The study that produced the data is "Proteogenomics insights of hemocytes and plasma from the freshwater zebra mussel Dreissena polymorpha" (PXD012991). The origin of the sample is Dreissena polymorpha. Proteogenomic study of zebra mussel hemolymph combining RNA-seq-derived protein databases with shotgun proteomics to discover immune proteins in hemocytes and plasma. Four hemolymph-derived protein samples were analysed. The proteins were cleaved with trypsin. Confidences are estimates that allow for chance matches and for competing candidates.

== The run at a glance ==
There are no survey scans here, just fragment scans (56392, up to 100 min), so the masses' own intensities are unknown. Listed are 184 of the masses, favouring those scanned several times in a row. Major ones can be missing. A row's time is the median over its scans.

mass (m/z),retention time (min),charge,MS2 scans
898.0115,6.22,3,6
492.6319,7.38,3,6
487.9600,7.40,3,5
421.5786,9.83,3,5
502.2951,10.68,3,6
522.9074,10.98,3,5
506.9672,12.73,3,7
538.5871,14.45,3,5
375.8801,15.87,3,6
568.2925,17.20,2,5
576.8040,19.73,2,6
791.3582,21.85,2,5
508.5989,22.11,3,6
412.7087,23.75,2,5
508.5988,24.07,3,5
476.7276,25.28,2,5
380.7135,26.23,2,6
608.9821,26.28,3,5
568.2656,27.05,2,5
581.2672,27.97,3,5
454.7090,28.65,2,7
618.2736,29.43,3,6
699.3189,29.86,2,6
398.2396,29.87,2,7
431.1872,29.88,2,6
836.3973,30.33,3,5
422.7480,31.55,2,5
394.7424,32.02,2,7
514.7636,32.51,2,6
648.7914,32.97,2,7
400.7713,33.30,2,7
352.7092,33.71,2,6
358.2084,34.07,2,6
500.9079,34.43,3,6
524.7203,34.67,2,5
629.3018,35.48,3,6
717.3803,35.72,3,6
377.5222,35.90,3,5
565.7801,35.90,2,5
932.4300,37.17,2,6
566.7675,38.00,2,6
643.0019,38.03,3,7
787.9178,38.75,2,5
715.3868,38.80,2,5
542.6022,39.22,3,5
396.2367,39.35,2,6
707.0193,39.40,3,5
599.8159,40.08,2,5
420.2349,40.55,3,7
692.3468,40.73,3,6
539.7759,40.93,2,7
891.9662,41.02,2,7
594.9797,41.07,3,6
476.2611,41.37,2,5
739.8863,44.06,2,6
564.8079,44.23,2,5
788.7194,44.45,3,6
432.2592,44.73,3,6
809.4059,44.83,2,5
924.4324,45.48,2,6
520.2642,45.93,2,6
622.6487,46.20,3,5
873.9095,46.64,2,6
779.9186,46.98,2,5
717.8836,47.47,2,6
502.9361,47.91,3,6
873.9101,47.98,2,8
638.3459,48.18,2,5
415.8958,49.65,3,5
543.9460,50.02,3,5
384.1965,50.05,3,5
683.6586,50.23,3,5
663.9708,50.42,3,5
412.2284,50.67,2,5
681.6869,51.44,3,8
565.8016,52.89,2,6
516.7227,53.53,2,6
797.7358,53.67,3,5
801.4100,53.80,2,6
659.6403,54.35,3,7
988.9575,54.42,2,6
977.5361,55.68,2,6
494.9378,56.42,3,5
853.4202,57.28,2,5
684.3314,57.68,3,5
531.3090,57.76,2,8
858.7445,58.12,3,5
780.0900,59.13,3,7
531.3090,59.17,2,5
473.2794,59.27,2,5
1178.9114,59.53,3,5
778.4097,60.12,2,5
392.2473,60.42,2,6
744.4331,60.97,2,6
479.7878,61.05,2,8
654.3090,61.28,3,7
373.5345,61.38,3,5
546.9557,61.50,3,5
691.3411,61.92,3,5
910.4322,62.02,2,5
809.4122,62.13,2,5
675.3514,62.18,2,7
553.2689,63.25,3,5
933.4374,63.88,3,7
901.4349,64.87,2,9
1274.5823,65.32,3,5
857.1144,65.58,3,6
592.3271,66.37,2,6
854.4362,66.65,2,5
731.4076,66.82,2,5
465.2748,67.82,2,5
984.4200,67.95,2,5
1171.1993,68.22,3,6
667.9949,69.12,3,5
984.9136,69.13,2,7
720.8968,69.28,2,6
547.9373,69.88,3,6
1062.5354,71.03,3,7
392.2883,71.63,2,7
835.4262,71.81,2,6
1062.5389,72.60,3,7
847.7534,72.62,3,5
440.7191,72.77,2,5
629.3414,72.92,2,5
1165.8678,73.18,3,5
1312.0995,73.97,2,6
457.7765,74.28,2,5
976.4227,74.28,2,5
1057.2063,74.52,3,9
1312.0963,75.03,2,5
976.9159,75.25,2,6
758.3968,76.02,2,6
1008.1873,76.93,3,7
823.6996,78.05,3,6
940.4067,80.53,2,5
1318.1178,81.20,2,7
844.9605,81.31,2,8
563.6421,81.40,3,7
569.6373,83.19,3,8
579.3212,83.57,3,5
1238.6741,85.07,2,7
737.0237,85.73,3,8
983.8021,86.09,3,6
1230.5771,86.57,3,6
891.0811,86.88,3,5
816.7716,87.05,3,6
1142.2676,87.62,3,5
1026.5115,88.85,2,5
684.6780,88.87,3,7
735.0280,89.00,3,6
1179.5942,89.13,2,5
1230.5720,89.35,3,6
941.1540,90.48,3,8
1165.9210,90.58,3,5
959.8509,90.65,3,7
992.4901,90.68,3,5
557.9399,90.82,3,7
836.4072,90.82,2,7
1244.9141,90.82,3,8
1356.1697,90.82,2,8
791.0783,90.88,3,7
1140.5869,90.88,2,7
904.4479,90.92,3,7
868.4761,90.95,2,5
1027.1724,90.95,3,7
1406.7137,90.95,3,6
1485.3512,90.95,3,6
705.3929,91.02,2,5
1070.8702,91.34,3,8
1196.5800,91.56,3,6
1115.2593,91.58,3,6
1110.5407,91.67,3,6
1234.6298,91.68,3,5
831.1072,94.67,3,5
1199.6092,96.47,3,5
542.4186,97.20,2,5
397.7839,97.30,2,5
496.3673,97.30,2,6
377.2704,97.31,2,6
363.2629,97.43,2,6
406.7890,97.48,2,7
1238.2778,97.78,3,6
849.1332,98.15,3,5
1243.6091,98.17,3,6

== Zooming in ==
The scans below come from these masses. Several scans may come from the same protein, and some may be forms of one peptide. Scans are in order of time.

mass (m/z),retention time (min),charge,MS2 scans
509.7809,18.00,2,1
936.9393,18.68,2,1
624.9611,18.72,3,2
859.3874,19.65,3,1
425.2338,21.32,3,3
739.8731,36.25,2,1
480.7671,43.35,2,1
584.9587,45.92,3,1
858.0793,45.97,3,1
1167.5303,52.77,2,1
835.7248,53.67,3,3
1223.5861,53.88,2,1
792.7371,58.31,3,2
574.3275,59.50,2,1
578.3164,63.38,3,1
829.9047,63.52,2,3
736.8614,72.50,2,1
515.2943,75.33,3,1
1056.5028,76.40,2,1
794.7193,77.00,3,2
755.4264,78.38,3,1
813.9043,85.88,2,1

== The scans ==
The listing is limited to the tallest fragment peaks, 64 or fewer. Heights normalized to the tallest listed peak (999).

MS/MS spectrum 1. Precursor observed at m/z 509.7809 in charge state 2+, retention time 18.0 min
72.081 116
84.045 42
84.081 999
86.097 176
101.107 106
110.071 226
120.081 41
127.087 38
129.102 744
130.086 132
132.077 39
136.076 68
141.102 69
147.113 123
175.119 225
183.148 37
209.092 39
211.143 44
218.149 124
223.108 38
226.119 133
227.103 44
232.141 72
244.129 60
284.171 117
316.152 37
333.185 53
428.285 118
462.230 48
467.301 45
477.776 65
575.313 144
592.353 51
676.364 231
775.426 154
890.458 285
Assignment: KDVTLEASR (99%)
Source protein: Serine/threonine-protein phosphatase 2A 55 kDa regulatory subunit B (DPMN_098392, A0A9D4LEL6)
Peak annotations: 84.081 is imm. K-NH3 | 890.458 is y_8+ | 676.364 is y_6+ | 175.119 is y_1+ | 86.097 is imm. L/I | 775.426 is y_7+ | 575.313 is y_5+ | 226.119 is b_2-H2O+ | 72.081 is imm. V | 101.107 is a_1+ | 244.129 is b_2+ | 333.185 is y_3+ | 462.230 is y_4+ | 227.103 is b_2-NH3+ | 84.045 is imm. E-H2O | 223.108 is y_4-NH3++ | 316.152 is DVT internal

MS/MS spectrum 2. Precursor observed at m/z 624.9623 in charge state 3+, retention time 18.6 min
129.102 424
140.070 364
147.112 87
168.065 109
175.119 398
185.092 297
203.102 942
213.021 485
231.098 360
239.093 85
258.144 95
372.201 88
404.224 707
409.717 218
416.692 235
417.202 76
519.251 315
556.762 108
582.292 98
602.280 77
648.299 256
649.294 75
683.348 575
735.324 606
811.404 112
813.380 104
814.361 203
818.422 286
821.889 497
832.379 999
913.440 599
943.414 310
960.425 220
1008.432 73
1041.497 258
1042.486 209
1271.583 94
Assignment: TETNRPVDQPSEDSAAR (99%)
Source protein: a variant or close relative of Peptidase C14 caspase domain-containing protein (DPMN_159007, A0A9D4EMG6)
Peak annotations: 832.379 is y_8+ | 203.102 is a_2+ | 404.224 is y_4+ | 735.324 is y_7+ | 913.440 is b_8+ | 821.889 is y_15++ | 175.119 is y_1+ | 231.098 is b_2+ | 519.251 is y_5+ | 943.414 is y_9-NH3+ | 185.092 is PS internal | 1041.497 is b_9+ | 648.299 is y_6+ | 416.692 is y_8++ | 814.361 is b_15++ | 813.380 is y_15-NH3++ | 1271.583 is y_12+ | 372.201 is TNR internal

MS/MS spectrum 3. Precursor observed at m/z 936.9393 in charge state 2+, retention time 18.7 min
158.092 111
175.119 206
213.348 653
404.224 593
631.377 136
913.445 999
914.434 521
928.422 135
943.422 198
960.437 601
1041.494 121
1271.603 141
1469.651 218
The same neutral mass as scan 2, at another charge and at about the same time. The peaks in common include that scan's b_8+, b_9+, y_1+, y_4+ and y_12+.
Assignment: TETNRPVDQPSEDSAAR (90%)
Source protein: a variant or close relative of Peptidase C14 caspase domain-containing protein (DPMN_159007, A0A9D4EMG6)
Peak annotations: 913.445 is b_8+ | 960.437 is y_9+ | 404.224 is y_4+ | 1469.651 is b_13+ | 175.119 is y_1+ | 943.422 is y_9-NH3+ | 1271.603 is y_12+ | 928.422 is p-NH3++ | 1041.494 is b_9+ | 158.092 is y_1-NH3+

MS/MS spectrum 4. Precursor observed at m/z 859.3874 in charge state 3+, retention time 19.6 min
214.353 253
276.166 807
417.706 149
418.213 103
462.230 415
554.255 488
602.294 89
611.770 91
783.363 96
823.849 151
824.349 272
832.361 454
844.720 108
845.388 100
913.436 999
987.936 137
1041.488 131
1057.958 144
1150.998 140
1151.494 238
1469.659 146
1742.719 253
Assignment: TETNRPVDQPSEDSADRTN[Deamidated]GETR (90%)
Source protein: Peptidase C14 caspase domain-containing protein (DPMN_159007, A0A9D4EMG6)
Peak annotations: 913.436 is b_8+ | 276.166 is y_2+ | 554.255 is y_10++ | 832.361 is y_15++ | 462.230 is y_4+ | 824.349 is y_15-NH3++ M+1 | 1151.494 is b_21++ M+1 | 823.849 is y_15-NH3++ | 417.706 is y_7++ | 1469.659 is b_13+ | 1057.958 is b_19++ | 1150.998 is b_21++ | 987.936 is y_18++ | 1041.488 is b_9+ | 611.770 is y_11++ | 602.294 is b_5+

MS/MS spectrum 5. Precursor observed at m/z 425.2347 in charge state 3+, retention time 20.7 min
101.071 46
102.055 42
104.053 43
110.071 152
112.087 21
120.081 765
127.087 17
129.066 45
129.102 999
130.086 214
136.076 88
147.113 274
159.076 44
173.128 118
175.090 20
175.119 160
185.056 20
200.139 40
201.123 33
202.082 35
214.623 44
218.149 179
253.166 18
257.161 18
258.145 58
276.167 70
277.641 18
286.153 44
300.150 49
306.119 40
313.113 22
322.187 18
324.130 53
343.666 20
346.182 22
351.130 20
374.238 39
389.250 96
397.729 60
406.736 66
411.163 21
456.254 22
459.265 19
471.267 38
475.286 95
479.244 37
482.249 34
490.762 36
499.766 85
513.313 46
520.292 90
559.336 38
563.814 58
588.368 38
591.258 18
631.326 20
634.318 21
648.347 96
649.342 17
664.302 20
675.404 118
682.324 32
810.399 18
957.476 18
Assignment: FKGEHSLTGVAK (99%)
Source protein: Uncharacterized protein (DPMN_088744, A0A9D4KUN3)
Peak annotations: 129.102 is y_1-H2O+ | 120.081 is imm. F | 147.113 is y_1+ | 130.086 is y_1-NH3+ | 218.149 is y_2+ | 110.071 is imm. H | 675.404 is y_7+ | 475.286 is y_5+ | 499.766 is y_10++ | 276.167 is b_2+ | 406.736 is y_8++ | 397.729 is y_8-H2O++ | 563.814 is y_11++ | 258.145 is TGV internal | 324.130 is GEH internal | 300.150 is b_5++ | 159.076 is TG internal | 102.055 is imm. E | 200.139 is y_2-H2O+ | 306.119 is GEH-H2O internal | 374.238 is y_4+ | 588.368 is y_6+ | 479.244 is b_9++ | 490.762 is y_10-H2O++ | 201.123 is y_2-NH3+ | 411.163 is GEHS internal | 343.666 is b_6++ | 957.476 is b_9+

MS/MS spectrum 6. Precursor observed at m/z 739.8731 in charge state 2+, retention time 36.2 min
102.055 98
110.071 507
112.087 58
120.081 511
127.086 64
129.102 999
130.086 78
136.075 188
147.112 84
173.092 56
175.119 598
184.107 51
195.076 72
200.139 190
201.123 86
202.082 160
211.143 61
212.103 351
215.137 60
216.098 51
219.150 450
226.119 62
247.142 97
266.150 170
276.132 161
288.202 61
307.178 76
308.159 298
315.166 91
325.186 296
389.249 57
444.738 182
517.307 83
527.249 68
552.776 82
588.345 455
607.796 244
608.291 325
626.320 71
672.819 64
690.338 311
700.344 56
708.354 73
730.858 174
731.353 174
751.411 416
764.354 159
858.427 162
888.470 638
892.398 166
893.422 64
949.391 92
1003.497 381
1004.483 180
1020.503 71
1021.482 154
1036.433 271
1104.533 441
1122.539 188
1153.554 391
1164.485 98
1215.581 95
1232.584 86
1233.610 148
Assignment: VFQTDHYAQTIR (99%)
Source protein: NAD(P)H oxidase (H2O2-forming) (DPMN_117365, A0A9D4KQH8)
Peak annotations: 888.470 is y_7+ | 175.119 is y_1+ | 120.081 is imm. F | 110.071 is imm. H | 588.345 is y_5+ | 219.150 is a_2+ | 1104.533 is y_9+ | 751.411 is y_6+ | 1003.497 is y_8+ | 608.291 is y_10-NH3++ | 690.338 is y_11++ | 607.796 is y_10-H2O++ | 136.075 is imm. Y | 444.738 is y_7++ | 731.353 is p-NH3++ | 730.858 is p-H2O++ | 276.132 is FQ internal | 247.142 is b_2+ | 1215.581 is y_10-NH3+ | 1232.584 is y_10+ | 517.307 is y_4+ | 552.776 is y_9++ | 288.202 is y_2+ | 215.137 is TI internal | 112.087 is imm. R-NH3 | 389.249 is y_3+

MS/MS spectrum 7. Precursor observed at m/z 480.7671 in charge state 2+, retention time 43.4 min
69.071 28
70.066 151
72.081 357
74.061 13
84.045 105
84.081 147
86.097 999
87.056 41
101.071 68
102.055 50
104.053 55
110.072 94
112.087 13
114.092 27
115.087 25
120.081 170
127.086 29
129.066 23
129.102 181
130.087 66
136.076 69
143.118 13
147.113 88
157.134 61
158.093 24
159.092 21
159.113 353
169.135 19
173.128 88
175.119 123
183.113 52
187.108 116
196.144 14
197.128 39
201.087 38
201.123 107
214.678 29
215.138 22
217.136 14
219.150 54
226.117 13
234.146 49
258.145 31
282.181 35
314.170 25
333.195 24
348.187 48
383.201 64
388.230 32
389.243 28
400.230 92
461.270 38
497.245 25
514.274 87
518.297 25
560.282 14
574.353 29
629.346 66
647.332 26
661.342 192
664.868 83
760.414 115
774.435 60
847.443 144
Assignment: ISVFNPQR (99%)
Source protein: NAD(P)H oxidase (H2O2-forming) (DPMN_117365, A0A9D4KQH8)
Peak annotations: 86.097 is imm. L/I | 72.081 is imm. V | 159.113 is SV-CO internal | 661.342 is y_5+ | 120.081 is imm. F | 70.066 is imm. P | 847.443 is y_7+ | 175.119 is y_1+ | 187.108 is SV internal | 760.414 is y_6+ | 201.123 is b_2+ | 84.045 is imm. Q-NH3 | 400.230 is y_3+ | 173.128 is a_2+ | 514.274 is y_4+ | 101.071 is imm. Q | 383.201 is y_3-NH3+ | 183.113 is b_2-H2O+ | 87.056 is imm. N | 282.181 is b_3-H2O+ | 497.245 is y_4-NH3+ | 158.093 is y_1-NH3+ | 112.087 is imm. R-NH3 | 226.117 is PQ internal

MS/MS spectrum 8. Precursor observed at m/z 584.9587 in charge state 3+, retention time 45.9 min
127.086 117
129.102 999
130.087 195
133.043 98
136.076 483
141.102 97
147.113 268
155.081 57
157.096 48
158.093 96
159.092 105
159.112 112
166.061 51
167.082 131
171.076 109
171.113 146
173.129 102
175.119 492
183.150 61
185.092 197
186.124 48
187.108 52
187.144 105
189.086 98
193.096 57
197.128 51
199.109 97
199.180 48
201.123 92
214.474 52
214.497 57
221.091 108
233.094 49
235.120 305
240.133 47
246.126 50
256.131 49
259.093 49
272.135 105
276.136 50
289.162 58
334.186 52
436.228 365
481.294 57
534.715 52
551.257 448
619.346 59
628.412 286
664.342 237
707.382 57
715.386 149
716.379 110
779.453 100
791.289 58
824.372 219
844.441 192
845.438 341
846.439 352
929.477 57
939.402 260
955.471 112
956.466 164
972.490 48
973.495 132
Assignment: KKEEISVDC[Carbamidomethyl]LDFNR (99%)
Source protein: Serine/threonine-protein phosphatase 2A 55 kDa regulatory subunit B (DPMN_098392, A0A9D4LEL6)
Peak annotations: 129.102 is b_2++ | 175.119 is y_1+ | 551.257 is y_4+ | 436.228 is y_3+ | 939.402 is y_7+ | 664.342 is y_5+ | 824.372 is y_6+ | 272.135 is y_2-NH3+ | 133.043 is imm. C(cam) | 158.093 is y_1-NH3+ | 289.162 is y_2+ | 276.136 is y_4++

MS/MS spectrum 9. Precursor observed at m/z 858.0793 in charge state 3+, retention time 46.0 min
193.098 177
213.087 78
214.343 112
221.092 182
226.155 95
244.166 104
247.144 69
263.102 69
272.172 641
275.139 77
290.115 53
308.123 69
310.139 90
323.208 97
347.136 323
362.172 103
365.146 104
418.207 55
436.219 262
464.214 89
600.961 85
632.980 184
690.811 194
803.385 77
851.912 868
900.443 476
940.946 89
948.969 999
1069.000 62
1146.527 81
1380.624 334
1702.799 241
Assignment: GYSGVPDPPPPKPHEFSSESFASR (90%)
Source protein: NAD(P)H oxidase (H2O2-forming) (DPMN_117365, A0A9D4KQH8)
Peak annotations: 948.969 is y_17++ | 851.912 is b_16++ | 900.443 is y_16++ | 1380.624 is y_12+ | 347.136 is b_4-H2O+ | 436.219 is a_5+ | 1702.799 is b_16+ | 690.811 is y_12++ | 221.092 is b_2+ | 193.098 is a_2+ | 365.146 is b_4+ | 323.208 is PPK internal | 226.155 is PK internal | 310.139 is PDP internal | 464.214 is b_5+ | 213.087 is PD internal | 275.139 is y_5-H2O++ | 803.385 is y_14++ | 308.123 is b_3+ | 290.115 is b_3-H2O+

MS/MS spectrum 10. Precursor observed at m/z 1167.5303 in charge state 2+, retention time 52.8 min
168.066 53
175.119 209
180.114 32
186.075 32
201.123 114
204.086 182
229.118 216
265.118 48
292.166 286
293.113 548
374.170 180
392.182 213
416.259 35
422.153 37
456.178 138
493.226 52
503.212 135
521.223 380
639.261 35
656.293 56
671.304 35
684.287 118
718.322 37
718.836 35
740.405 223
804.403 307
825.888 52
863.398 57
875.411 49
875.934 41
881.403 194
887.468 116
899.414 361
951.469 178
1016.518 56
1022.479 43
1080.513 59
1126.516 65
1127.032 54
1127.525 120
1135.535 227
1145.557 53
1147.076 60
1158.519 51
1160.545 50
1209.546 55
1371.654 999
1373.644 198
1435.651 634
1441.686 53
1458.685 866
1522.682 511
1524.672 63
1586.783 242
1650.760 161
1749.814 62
Assignment: EVYEYKSPEEEFPSGM[Oxidation]LQR (99%)
Source protein: Rho GDP-dissociation inhibitor (DPMN_025019, A0A9D4LPZ7)
Peak annotations: 1371.654 is y_12-CH4SO+ | 1458.685 is y_13-CH4SO+ | 1435.651 is y_12+ | 293.113 is YE internal | 1522.682 is y_13+ | 521.223 is b_4+ | 899.414 is b_7+ | 804.403 is y_7+ | 292.166 is YK internal | 1586.783 is y_14-CH4SO+ | 1135.535 is p-CH4SO++ | 740.405 is y_7-CH4SO+ | 229.118 is b_2+ | 392.182 is b_3+ | 175.119 is y_1+ | 881.403 is b_7-H2O+ | 374.170 is b_3-H2O+ | 951.469 is y_8+ | 456.178 is YEY internal | 503.212 is b_4-H2O+ | 684.287 is b_5+ | 887.468 is y_8-CH4SO+ | 201.123 is a_2+ | 1080.513 is y_9+ | 656.293 is a_5+ | 1016.518 is y_9-CH4SO+ | 1209.546 is y_10+ | 1145.557 is y_10-CH4SO+ | 825.888 is y_14++ | 493.226 is a_4+ | 1158.519 is p-H2O++ | 265.118 is YE-CO internal | 718.322 is y_12++ | 416.259 is y_3+

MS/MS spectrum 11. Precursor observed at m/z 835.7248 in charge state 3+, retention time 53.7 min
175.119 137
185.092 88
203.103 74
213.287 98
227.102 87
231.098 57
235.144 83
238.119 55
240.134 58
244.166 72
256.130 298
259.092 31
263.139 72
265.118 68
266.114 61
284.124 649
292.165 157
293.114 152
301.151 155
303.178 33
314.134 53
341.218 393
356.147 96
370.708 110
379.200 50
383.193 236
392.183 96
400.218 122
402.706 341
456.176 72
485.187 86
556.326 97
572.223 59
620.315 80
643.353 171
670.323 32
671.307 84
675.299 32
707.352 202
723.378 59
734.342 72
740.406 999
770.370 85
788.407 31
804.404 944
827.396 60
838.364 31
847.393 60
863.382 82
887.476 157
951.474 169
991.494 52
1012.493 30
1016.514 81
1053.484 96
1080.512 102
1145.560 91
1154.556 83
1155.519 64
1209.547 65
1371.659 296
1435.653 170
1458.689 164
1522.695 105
Against scan 10, this peptide measures about 171.11 Da heavier. The peaks in common include that scan's y_1+, y_7+, y_8+, y_9+, y_10+, y_12+ and y_13+. Moved by the same mass: that scan's b_2+ to 400.218 (b_3+ here).
Assignment: K[Carbamyl]EVYEYKSPEEEFPSGM[Oxidation]LQR (80%); else [Carbamyl]-KEVYEYKSPEEEFPSGM[Oxidation]LQR (5%)
These differ only in where the modification sits.
Source protein: Rho GDP-dissociation inhibitor (DPMN_025019, A0A9D4LPZ7)
Peak annotations, assuming the first: 740.406 is y_7-CH4SO+ | 804.404 is y_7+ | 284.124 is b_2-NH3+ | 402.706 is y_7++ | 1371.659 is y_12-CH4SO+ | 383.193 is b_3-NH3+ | 707.352 is y_6+ | 643.353 is y_6-CH4SO+ | 1435.653 is y_12+ | 951.474 is y_8+ | 1458.689 is y_13-CH4SO+ | 887.476 is y_8-CH4SO+ | 292.165 is YK internal | 301.151 is b_2+ | 293.114 is YE internal | 175.119 is y_1+ | 400.218 is b_3+ | 370.708 is y_7-CH4SO++ | 1522.695 is y_13+ | 1080.512 is y_9+ | 1053.484 is y_17++ | 392.183 is EVY internal | 356.147 is PEE internal | 1145.560 is y_10-CH4SO+ | 185.092 is SP internal | 227.102 is PE internal | 485.187 is PEEE internal | 235.144 is VY-CO internal | 1016.514 is y_9-CH4SO+ | 620.315 is y_5+ | 456.176 is YEY internal | 263.139 is VY internal | 265.118 is YE-CO internal | 1209.547 is y_10+ | 231.098 is EE-CO internal | 314.134 is SPE internal | 379.200 is YKS internal | 303.178 is y_2+ | 675.299 is b_5-NH3+ | 838.364 is b_6-NH3+ | 259.092 is EE internal

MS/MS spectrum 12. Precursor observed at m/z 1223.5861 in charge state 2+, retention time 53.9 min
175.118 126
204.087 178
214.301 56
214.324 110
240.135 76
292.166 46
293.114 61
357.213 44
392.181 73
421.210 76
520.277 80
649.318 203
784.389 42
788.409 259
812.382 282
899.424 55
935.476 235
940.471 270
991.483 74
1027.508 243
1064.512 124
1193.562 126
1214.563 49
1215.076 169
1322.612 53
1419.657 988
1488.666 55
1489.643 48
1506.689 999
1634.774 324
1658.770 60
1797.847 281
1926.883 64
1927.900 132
Assignment: KEVYEYKSPEEEFPSGMLQR (99%)
Source protein: Rho GDP-dissociation inhibitor (DPMN_025019, A0A9D4LPZ7)
Peak annotations: 1506.689 is y_13+ | 1419.657 is y_12+ | 1634.774 is y_14+ | 812.382 is b_6+ | 1797.847 is y_15+ | 940.471 is b_7+ | 788.409 is y_7+ | 1027.508 is b_8+ | 935.476 is y_8+ | 649.318 is b_5+ | 1215.076 is p-NH3++ | 1927.900 is y_16+ M+1 | 175.118 is y_1+ | 1193.562 is y_10+ | 1064.512 is y_9+ | 520.277 is b_4+ | 240.135 is b_2-H2O+ | 421.210 is EYK internal | 392.181 is EVY internal | 1926.883 is y_16+ | 293.114 is YE internal | 1658.770 is b_13+ | 1488.666 is y_13-H2O+ | 899.424 is y_15++ | 1322.612 is y_11+ | 292.166 is YK internal | 357.213 is b_3+ | 784.389 is a_6+

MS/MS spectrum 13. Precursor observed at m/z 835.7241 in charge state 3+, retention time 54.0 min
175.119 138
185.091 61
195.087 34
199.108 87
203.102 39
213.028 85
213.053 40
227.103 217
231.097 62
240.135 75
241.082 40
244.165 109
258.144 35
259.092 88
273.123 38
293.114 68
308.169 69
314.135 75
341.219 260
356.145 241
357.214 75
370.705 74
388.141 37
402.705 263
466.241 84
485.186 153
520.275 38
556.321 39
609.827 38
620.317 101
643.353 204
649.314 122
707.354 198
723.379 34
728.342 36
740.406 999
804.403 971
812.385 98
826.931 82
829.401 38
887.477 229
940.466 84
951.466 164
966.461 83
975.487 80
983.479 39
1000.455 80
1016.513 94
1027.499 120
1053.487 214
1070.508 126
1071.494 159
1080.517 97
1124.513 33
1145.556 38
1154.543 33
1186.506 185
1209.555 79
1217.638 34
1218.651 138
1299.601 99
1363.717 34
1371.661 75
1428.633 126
Relative to scan 12, the neutral mass is about 58.99 Da heavier. Shared peaks include that scan's b_3+, b_4+, b_5+, b_6+ and y_1+.
Assignment: KEVYEYK[Carbamyl]SPEEEFPSGM[Oxidation]LQR (90%)
Source protein: Rho GDP-dissociation inhibitor (DPMN_025019, A0A9D4LPZ7)
Peak annotations: 740.406 is y_7-CH4SO+ | 804.403 is y_7+ | 402.705 is y_7++ | 356.145 is PEE internal | 887.477 is y_8-CH4SO+ | 1053.487 is b_8-NH3+ | 643.353 is y_6-CH4SO+ | 707.354 is y_6+ | 951.466 is y_8+ | 485.186 is PEEE internal | 175.119 is y_1+ | 1070.508 is b_8+ | 649.314 is b_5+ | 620.317 is y_5+ | 812.385 is b_6+ | 1080.517 is y_9+ | 1016.513 is y_9-CH4SO+ | 966.461 is b_7-NH3+ | 1209.555 is y_10+ | 357.214 is b_3+ | 314.135 is SPE internal | 240.135 is b_2-H2O+ | 370.705 is y_7-CH4SO++ | 983.479 is b_7+ | 556.321 is y_5-CH4SO+ | 1145.556 is y_10-CH4SO+ | 520.275 is b_4+ | 258.144 is b_2+ | 1124.513 is y_18++

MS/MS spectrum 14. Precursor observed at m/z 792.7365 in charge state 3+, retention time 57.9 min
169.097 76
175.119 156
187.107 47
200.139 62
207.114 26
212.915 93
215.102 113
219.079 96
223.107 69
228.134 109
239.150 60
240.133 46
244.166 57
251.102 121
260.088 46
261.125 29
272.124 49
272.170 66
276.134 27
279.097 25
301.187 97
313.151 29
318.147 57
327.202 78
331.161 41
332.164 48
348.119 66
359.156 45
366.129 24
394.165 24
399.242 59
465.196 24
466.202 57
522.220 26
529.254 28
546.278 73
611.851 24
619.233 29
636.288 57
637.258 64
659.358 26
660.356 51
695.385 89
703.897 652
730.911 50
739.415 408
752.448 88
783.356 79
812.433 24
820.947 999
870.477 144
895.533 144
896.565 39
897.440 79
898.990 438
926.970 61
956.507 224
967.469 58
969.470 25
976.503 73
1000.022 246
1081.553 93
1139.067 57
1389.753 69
Assignment: VDYSDGVYAPSGGGRPNPLVISR (99%)
Source protein: NAD(P)H oxidase (H2O2-forming) (DPMN_117365, A0A9D4KQH8)
Peak annotations: 820.947 is y_16++ | 703.897 is y_14++ | 898.990 is y_18++ | 739.415 is y_15++ | 1000.022 is y_20++ | 956.507 is y_19++ | 175.119 is y_1+ | 870.477 is y_17++ | 895.533 is y_8+ | 251.102 is YS internal | 215.102 is b_2+ | 1081.553 is y_21++ | 695.385 is y_14-NH3++ | 169.097 is AP internal | 1389.753 is y_14-NH3+ | 223.107 is YS-CO internal | 348.119 is DYS-H2O internal | 1139.067 is y_22++ | 272.124 is DGV internal | 187.107 is a_2+ | 260.088 is SDG internal | 359.156 is SDGV internal | 313.151 is APSG internal | 619.233 is b_6-H2O+ | 279.097 is DY internal | 465.196 is b_4+ | 812.433 is y_16-NH3++ | 366.129 is DYS internal | 611.851 is y_12++

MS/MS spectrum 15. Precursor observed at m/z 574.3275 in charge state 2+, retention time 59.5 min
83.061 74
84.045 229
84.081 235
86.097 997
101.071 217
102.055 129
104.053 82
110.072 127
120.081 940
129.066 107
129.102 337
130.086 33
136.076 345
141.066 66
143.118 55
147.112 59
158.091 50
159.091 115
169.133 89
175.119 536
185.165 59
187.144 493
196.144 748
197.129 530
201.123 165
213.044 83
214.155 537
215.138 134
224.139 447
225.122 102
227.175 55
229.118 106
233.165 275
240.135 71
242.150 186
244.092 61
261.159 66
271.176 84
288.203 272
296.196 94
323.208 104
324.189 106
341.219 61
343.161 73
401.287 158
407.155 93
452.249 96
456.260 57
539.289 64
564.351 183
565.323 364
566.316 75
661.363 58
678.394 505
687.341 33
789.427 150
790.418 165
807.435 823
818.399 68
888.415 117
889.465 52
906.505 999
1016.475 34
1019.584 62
Assignment: QLVENYILR (99%)
Source protein: NAD(P)H oxidase (H2O2-forming) (DPMN_117365, A0A9D4KQH8)
Peak annotations: 906.505 is y_7+ | 86.097 is imm. L/I | 807.435 is y_6+ | 214.155 is a_2+ | 175.119 is y_1+ | 678.394 is y_5+ | 224.139 is b_2-H2O+ | 565.323 is p-H2O++ | 136.076 is imm. Y | 288.203 is y_2+ | 84.045 is imm. E-H2O | 101.071 is a_1+ | 242.150 is b_2+ | 564.351 is y_4+ | 201.123 is VE-CO internal | 401.287 is y_3+ | 789.427 is y_6-H2O+ | 102.055 is imm. E | 229.118 is VE internal | 324.189 is b_3-NH3+ | 323.208 is b_3-H2O+ | 225.122 is b_2-NH3+ | 452.249 is b_4-H2O+ | 407.155 is ENY internal | 271.176 is y_2-NH3+ | 343.161 is VEN internal | 1019.584 is y_8+ | 244.092 is EN internal | 341.219 is b_3+ | 661.363 is y_5-NH3+ | 227.175 is IL internal | 158.091 is y_1-NH3+

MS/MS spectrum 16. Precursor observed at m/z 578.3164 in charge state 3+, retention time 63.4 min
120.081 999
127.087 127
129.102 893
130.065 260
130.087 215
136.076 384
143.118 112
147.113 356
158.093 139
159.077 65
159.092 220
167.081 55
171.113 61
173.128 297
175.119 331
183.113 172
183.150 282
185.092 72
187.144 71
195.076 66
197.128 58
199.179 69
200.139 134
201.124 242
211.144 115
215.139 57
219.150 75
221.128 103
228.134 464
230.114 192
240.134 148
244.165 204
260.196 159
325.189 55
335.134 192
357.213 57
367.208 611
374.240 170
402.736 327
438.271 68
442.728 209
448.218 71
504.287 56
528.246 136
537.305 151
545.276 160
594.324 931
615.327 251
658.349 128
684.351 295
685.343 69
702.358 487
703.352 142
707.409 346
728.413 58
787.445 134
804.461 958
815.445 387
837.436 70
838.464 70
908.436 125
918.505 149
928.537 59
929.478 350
Assignment: KQTWASINPLGYNLK (99%)
Source protein: NAD(P)H oxidase (H2O2-forming) (DPMN_117365, A0A9D4KQH8)
Peak annotations: 120.081 is b_2-H2O++ | 804.461 is y_7+ | 594.324 is y_5+ | 129.102 is y_1-H2O+ | 702.358 is b_6+ | 228.134 is IN internal | 815.445 is b_7+ | 136.076 is imm. Y | 147.113 is y_1+ | 929.478 is b_8+ | 707.409 is y_6+ | 402.736 is y_7++ | 173.128 is SI-CO internal | 684.351 is b_6-H2O+ | 183.150 is PL-CO internal | 615.327 is b_5+ | 201.124 is SI internal | 159.092 is imm. W | 130.087 is y_1-NH3+ | 335.134 is GYN internal | 230.114 is QT internal | 183.113 is SI-H2O internal | 374.240 is y_3+ | 545.276 is PLGYN internal | 260.196 is y_2+ | 537.305 is y_4+ | 918.505 is y_8+ | 240.134 is b_2-NH3+ | 787.445 is y_7-NH3+ | 200.139 is IN-CO internal | 211.144 is PL internal | 143.118 is LG-CO internal | 448.218 is LGYN internal | 438.271 is INPL internal | 159.077 is AS internal | 171.113 is LG internal | 357.213 is y_3-NH3+ | 325.189 is INP internal

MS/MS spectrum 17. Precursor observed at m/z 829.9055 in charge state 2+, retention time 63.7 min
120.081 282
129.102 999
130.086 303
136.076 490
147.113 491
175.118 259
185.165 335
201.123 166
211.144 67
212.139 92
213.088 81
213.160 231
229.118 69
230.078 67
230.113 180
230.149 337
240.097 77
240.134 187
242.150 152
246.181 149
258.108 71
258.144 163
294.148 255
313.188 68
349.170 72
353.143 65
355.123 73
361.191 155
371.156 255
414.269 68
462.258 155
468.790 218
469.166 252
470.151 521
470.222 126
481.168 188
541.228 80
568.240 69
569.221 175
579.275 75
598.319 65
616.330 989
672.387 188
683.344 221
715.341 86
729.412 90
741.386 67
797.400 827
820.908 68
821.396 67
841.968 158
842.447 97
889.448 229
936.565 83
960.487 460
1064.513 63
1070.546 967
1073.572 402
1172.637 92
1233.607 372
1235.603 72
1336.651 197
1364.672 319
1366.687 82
Assignment: QENDVLAC[Carbamidomethyl]LPGTDVK (99%)
Source protein: NIPSNAP domain-containing protein (DPMN_162890, A0A9D4ITY3)
Peak annotations: 129.102 is y_1-H2O+ | 616.330 is y_6+ | 470.151 is b_4-NH3+ | 147.113 is y_1+ | 960.487 is y_9+ | 1073.572 is y_10+ | 130.086 is y_1-NH3+ | 371.156 is PGTD internal | 469.166 is b_4-H2O+ | 889.448 is y_8+ | 230.113 is a_2+ | 569.221 is b_5-NH3+ | 462.258 is y_4+ | 246.181 is y_2+ | 470.222 is PGTDV internal | 1172.637 is y_11+ | 729.412 is y_7+ | 240.097 is b_2-H2O+ | 355.123 is b_3-NH3+ | 258.108 is b_2+ | 568.240 is b_5-H2O+ | 820.908 is p-H2O++ | 821.396 is p-NH3++ | 598.319 is y_6-H2O+

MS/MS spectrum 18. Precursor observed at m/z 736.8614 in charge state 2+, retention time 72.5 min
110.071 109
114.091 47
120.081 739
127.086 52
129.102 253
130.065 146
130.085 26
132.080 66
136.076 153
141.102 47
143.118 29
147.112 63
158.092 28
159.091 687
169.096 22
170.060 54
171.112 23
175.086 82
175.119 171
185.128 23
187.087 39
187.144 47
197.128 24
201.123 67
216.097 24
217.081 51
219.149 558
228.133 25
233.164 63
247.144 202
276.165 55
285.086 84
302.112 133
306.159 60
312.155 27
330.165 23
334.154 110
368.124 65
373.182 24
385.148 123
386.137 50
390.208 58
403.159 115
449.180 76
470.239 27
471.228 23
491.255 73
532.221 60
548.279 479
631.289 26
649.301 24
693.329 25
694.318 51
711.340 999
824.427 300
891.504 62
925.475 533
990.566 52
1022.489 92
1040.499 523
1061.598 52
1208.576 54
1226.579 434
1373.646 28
Assignment: VFWDTIYGTNTR (99%)
Source protein: Uncharacterized protein (DPMN_139118, A0A9D4G5F4)
Peak annotations: 711.340 is y_6+ | 120.081 is imm. F | 159.091 is imm. W | 219.149 is a_2+ | 925.475 is y_8+ | 1040.499 is y_9+ | 548.279 is y_5+ | 1226.579 is y_10+ | 824.427 is y_7+ | 247.144 is b_2+ | 175.119 is y_1+ | 136.076 is imm. Y | 302.112 is WD internal | 385.148 is WDT-H2O internal | 403.159 is WDT internal | 334.154 is FW internal | 1022.489 is y_9-H2O+ | 449.180 is FWD internal | 491.255 is y_4+ | 306.159 is FW-CO internal | 390.208 is y_3+ | 276.165 is y_2+ | 1208.576 is y_10-H2O+ | 694.318 is y_6-NH3+ | 217.081 is DT internal | 158.092 is y_1-NH3+ | 1373.646 is y_11+ | 312.155 is DTI-H2O internal | 631.289 is b_5-H2O+ | 693.329 is y_6-H2O+ | 649.301 is b_5+ | 216.097 is TN internal | 373.182 is y_3-NH3+ | 330.165 is DTI internal

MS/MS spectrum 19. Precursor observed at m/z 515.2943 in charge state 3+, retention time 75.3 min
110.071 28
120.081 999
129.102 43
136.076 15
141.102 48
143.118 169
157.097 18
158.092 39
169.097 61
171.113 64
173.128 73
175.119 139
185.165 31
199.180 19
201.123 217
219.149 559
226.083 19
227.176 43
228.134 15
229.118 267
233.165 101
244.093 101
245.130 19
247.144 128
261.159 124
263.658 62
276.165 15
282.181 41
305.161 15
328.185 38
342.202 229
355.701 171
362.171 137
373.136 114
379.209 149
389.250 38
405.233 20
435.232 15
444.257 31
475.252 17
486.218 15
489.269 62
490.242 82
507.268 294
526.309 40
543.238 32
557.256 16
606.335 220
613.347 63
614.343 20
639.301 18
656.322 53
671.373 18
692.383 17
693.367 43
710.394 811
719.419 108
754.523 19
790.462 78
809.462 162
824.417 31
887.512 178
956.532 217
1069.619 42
Assignment: FVDLLFVPSHITR (99%)
Source protein: NAD(P)H oxidase (H2O2-forming) (DPMN_117365, A0A9D4KQH8)
Peak annotations: 120.081 is imm. F | 710.394 is y_6+ | 219.149 is a_2+ | 229.118 is DL internal | 342.202 is DLL internal | 201.123 is DL-CO internal | 956.532 is y_8+ | 355.701 is y_6++ | 809.462 is y_7+ | 175.119 is y_1+ | 362.171 is b_3+ | 247.144 is b_2+ | 261.159 is LF internal | 233.165 is LF-CO internal | 613.347 is y_5+ | 263.658 is y_4++ | 489.269 is DLLF internal | 693.367 is y_6-NH3+ | 227.176 is LL internal | 1069.619 is y_9+ | 526.309 is y_4+ | 158.092 is y_1-NH3+ | 328.185 is VDL internal | 389.250 is y_3+ | 110.071 is imm. H | 405.233 is y_7++ | 199.180 is LL-CO internal | 475.252 is b_4+ | 692.383 is y_6-H2O+ | 435.232 is PSHI internal | 276.165 is y_2+

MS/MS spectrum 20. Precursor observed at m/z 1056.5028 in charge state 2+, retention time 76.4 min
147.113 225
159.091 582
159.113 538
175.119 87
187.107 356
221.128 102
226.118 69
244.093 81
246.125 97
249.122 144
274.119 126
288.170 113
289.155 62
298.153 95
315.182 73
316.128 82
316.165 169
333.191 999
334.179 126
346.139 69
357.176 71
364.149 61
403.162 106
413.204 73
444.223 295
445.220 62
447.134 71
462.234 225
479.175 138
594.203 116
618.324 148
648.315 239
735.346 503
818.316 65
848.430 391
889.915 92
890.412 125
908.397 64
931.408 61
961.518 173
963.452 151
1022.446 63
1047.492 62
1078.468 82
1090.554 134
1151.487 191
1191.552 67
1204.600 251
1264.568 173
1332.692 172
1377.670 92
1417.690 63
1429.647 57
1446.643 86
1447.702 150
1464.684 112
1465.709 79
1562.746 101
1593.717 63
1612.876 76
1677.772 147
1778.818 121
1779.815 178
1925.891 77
Assignment: SVFTDDDKNEILSWEWK (99%)
Source protein: Rho GDP-dissociation inhibitor (DPMN_025019, A0A9D4LPZ7)
Peak annotations: 333.191 is y_2+ | 159.091 is imm. W | 159.113 is a_2+ | 735.346 is y_5+ | 848.430 is y_6+ | 187.107 is b_2+ | 444.223 is y_3-H2O+ | 1204.600 is y_9+ | 648.315 is y_4+ | 462.234 is y_3+ | 147.113 is y_1+ | 1151.487 is b_10+ | 1779.815 is b_15+ | 1264.568 is b_11+ | 961.518 is y_7+ | 1332.692 is y_10+ | 316.165 is b_3-H2O+ | 963.452 is y_15++ | 1677.772 is y_13+ | 249.122 is FT internal | 479.175 is FTDD internal | 1090.554 is y_8+ | 334.179 is b_3+ | 274.119 is SW internal | 890.412 is b_15++ | 1778.818 is y_14+ | 1464.684 is b_13+ | 403.162 is SWE internal | 221.128 is FT-CO internal | 1562.746 is y_12+ | 246.125 is SW-CO internal | 889.915 is y_14++ | 316.128 is WE internal | 244.093 is NE internal | 1925.891 is y_15+ | 315.182 is y_2-H2O+ | 357.176 is NEI internal | 447.134 is TDDD internal | 346.139 is FTD-H2O internal | 908.397 is b_8+ | 1022.446 is b_9+ | 1047.492 is p-H2O++ | 364.149 is FTD internal

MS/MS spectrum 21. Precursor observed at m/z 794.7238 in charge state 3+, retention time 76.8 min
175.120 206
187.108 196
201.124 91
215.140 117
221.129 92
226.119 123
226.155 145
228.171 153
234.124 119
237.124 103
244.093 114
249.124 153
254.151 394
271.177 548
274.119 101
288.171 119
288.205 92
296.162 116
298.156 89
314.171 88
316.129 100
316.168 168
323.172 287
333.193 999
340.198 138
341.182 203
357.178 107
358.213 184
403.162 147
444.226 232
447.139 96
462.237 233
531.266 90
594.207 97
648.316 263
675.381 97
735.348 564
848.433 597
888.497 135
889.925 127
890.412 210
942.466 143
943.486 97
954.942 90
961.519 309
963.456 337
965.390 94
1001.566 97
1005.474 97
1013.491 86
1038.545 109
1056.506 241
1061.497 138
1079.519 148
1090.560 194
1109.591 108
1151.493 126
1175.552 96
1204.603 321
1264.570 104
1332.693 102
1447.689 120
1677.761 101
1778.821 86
Compared with scan 20, the neutral mass is about 270.16 Da heavier. Recurring here: that scan's y_7+, y_8+, y_9+, y_10+, y_13+, y_14+, y_14++ and y_15++.
Assignment: VK[Carbamyl]SVFTDDDKNEILSWEWK (90%)
Source protein: Rho GDP-dissociation inhibitor (DPMN_025019, A0A9D4LPZ7)
Peak annotations: 333.193 is y_2+ | 848.433 is y_6+ | 735.348 is y_5+ | 271.177 is b_2+ | 254.151 is b_2-NH3+ | 963.456 is y_15++ | 1204.603 is y_9+ | 961.519 is y_7+ | 648.316 is y_4+ | 1056.506 is y_17++ | 462.237 is y_3+ | 444.226 is y_3-H2O+ | 341.182 is b_3-NH3+ | 187.108 is SV internal | 1090.560 is y_8+ | 358.213 is b_3+ | 316.168 is y_2-NH3+ | 249.124 is FT internal | 403.162 is SWE internal | 340.198 is b_3-H2O+ | 889.925 is y_14++ | 244.093 is NE internal | 357.178 is NEI internal | 1332.693 is y_10+ | 274.119 is SW internal | 1677.761 is y_13+ | 316.129 is WE internal | 447.139 is TDDD internal | 221.129 is FT-CO internal | 201.124 is LS internal | 954.942 is y_15-NH3++ | 1778.821 is y_14+

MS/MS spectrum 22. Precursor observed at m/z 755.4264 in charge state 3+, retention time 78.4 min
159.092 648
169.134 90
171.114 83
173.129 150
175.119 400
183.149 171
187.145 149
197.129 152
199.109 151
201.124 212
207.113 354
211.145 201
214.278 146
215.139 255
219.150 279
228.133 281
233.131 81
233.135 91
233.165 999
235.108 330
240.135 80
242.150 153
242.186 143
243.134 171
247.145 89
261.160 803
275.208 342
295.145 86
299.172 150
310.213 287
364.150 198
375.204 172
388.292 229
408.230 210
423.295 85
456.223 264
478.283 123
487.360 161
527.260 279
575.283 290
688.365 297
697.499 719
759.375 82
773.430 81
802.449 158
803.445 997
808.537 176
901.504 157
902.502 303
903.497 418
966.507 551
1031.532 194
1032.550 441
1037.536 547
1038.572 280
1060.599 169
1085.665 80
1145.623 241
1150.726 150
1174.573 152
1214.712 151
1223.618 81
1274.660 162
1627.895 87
Assignment: IFFVQADNLEM[Oxidation]LQPLVIKK isolated at M+2 (98%)
Source protein: Peptidase C14 caspase domain-containing protein (DPMN_159007, A0A9D4EMG6)
Peak annotations: 233.165 is a_2+ | 261.160 is b_2+ | 697.499 is y_6+ | 275.208 is y_2+ | 310.213 is PLV internal | 388.292 is y_3+ | 408.230 is b_3+ | 1031.532 is b_9-NH3+ | 808.537 is y_7-NH3+ | 375.204 is FVQ internal | 487.360 is y_4+ | 1214.712 is y_10+ | 299.172 is VQA internal | 1150.726 is y_10-CH4SO+ | 1627.895 is y_14+ | 423.295 is PLVI internal | 1085.665 is y_9+

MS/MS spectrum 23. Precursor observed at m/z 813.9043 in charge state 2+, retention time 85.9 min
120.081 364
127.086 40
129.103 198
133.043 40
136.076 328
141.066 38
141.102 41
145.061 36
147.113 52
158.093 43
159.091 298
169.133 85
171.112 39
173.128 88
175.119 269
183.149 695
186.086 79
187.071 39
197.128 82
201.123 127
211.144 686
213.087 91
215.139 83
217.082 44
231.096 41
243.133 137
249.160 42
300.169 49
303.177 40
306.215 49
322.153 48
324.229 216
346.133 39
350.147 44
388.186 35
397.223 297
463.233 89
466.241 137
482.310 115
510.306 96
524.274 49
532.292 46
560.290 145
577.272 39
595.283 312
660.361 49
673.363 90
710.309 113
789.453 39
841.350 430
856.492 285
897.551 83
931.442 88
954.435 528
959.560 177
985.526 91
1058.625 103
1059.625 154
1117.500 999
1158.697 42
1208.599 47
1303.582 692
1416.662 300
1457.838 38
Assignment: LPLWYIMDEFGSR (99%)
Source protein: Tubulin--tyrosine ligase-like protein 12 SET-like domain-containing protein (DPMN_042612, A0A9D4CZE8)
Peak annotations: 1117.500 is y_9+ | 183.149 is a_2+ | 1303.582 is y_10+ | 211.144 is b_2+ | 954.435 is y_8+ | 841.350 is y_7+ | 120.081 is imm. F | 136.076 is imm. Y | 595.283 is y_5+ | 1416.662 is y_11+ | 159.091 is imm. W | 397.223 is PLW internal | 175.119 is y_1+ | 324.229 is b_3+ | 560.290 is PLWY internal | 466.241 is y_4+ | 482.310 is a_4+ | 710.309 is y_6+ | 510.306 is b_4+ | 463.233 is LWY internal | 306.215 is b_3-H2O+ | 300.169 is LW internal | 322.153 is WY-CO internal | 350.147 is WY internal | 158.093 is y_1-NH3+ | 577.272 is y_5-H2O+ | 145.061 is GS internal

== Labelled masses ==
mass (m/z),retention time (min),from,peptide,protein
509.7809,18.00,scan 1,KDVTLEASR,Serine/threonine-protein phosphatase 2A 55 kDa regulatory subunit B (A0A9D4LEL6)
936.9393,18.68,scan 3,TETNRPVDQPSEDSAAR,a variant or close relative of Peptidase C14 caspase domain-containing protein (A0A9D4EMG6)
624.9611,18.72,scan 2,TETNRPVDQPSEDSAAR,a variant or close relative of Peptidase C14 caspase domain-containing protein (A0A9D4EMG6)
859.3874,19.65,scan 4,TETNRPVDQPSEDSADRTN[Deamidated]GETR,Peptidase C14 caspase domain-containing protein (A0A9D4EMG6)
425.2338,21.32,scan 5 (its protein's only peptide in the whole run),FKGEHSLTGVAK,Uncharacterized protein (A0A9D4KUN3) (rests on one peptide)
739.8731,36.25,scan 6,VFQTDHYAQTIR,NAD(P)H oxidase (H2O2-forming) (A0A9D4KQH8)
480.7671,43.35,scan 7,ISVFNPQR,NAD(P)H oxidase (H2O2-forming) (A0A9D4KQH8)
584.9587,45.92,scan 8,KKEEISVDC[Carbamidomethyl]LDFNR,Serine/threonine-protein phosphatase 2A 55 kDa regulatory subunit B (A0A9D4LEL6)
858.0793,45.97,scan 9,GYSGVPDPPPPKPHEFSSESFASR,NAD(P)H oxidase (H2O2-forming) (A0A9D4KQH8)
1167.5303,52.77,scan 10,EVYEYKSPEEEFPSGM[Oxidation]LQR,Rho GDP-dissociation inhibitor (A0A9D4LPZ7)
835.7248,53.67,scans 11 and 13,KEVYEYK[Carbamyl]SPEEEFPSGM[Oxidation]LQR,Rho GDP-dissociation inhibitor (A0A9D4LPZ7)
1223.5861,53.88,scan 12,KEVYEYKSPEEEFPSGMLQR,Rho GDP-dissociation inhibitor (A0A9D4LPZ7)
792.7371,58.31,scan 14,VDYSDGVYAPSGGGRPNPLVISR,NAD(P)H oxidase (H2O2-forming) (A0A9D4KQH8)
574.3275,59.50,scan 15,QLVENYILR,NAD(P)H oxidase (H2O2-forming) (A0A9D4KQH8)
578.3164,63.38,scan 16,KQTWASINPLGYNLK,NAD(P)H oxidase (H2O2-forming) (A0A9D4KQH8)
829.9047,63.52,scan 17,QENDVLAC[Carbamidomethyl]LPGTDVK,NIPSNAP domain-containing protein (A0A9D4ITY3)
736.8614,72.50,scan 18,VFWDTIYGTNTR,Uncharacterized protein (A0A9D4G5F4)
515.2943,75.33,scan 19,FVDLLFVPSHITR,NAD(P)H oxidase (H2O2-forming) (A0A9D4KQH8)
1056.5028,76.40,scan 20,SVFTDDDKNEILSWEWK,Rho GDP-dissociation inhibitor (A0A9D4LPZ7)
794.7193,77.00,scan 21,VK[Carbamyl]SVFTDDDKNEILSWEWK,Rho GDP-dissociation inhibitor (A0A9D4LPZ7)
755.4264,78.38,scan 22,IFFVQADNLEM[Oxidation]LQPLVIKK isolated at M+2,Peptidase C14 caspase domain-containing protein (A0A9D4EMG6)
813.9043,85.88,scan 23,LPLWYIMDEFGSR,Tubulin--tyrosine ligase-like protein 12 SET-like domain-containing protein (A0A9D4CZE8)

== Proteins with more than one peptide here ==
- Scans 1 and 8: 2 peptides of Serine/threonine-protein phosphatase 2A 55 kDa regulatory subunit B (DPMN_098392, A0A9D4LEL6). These scans cover residues 418-426 and 447-460 of its 489 residues.
- Scans 2, 3, 4 and 22: 3 peptides of Peptidase C14 caspase domain-containing protein (DPMN_159007, A0A9D4EMG6) or of its close relatives.
- Scans 6, 7, 9, 14, 15, 16 and 19: 7 peptides of NAD(P)H oxidase (H2O2-forming) (DPMN_117365, A0A9D4KQH8). These scans cover residues 53-75, 472-486, 708-715, 720-732, 796-804, 974-985 and 1024-1047 of its 1617 residues.
- Scans 10, 11, 12, 13, 20 and 21: 4 peptides of Rho GDP-dissociation inhibitor (DPMN_025019, A0A9D4LPZ7). These scans cover residues 9-28 and 33-51 of its 60 residues.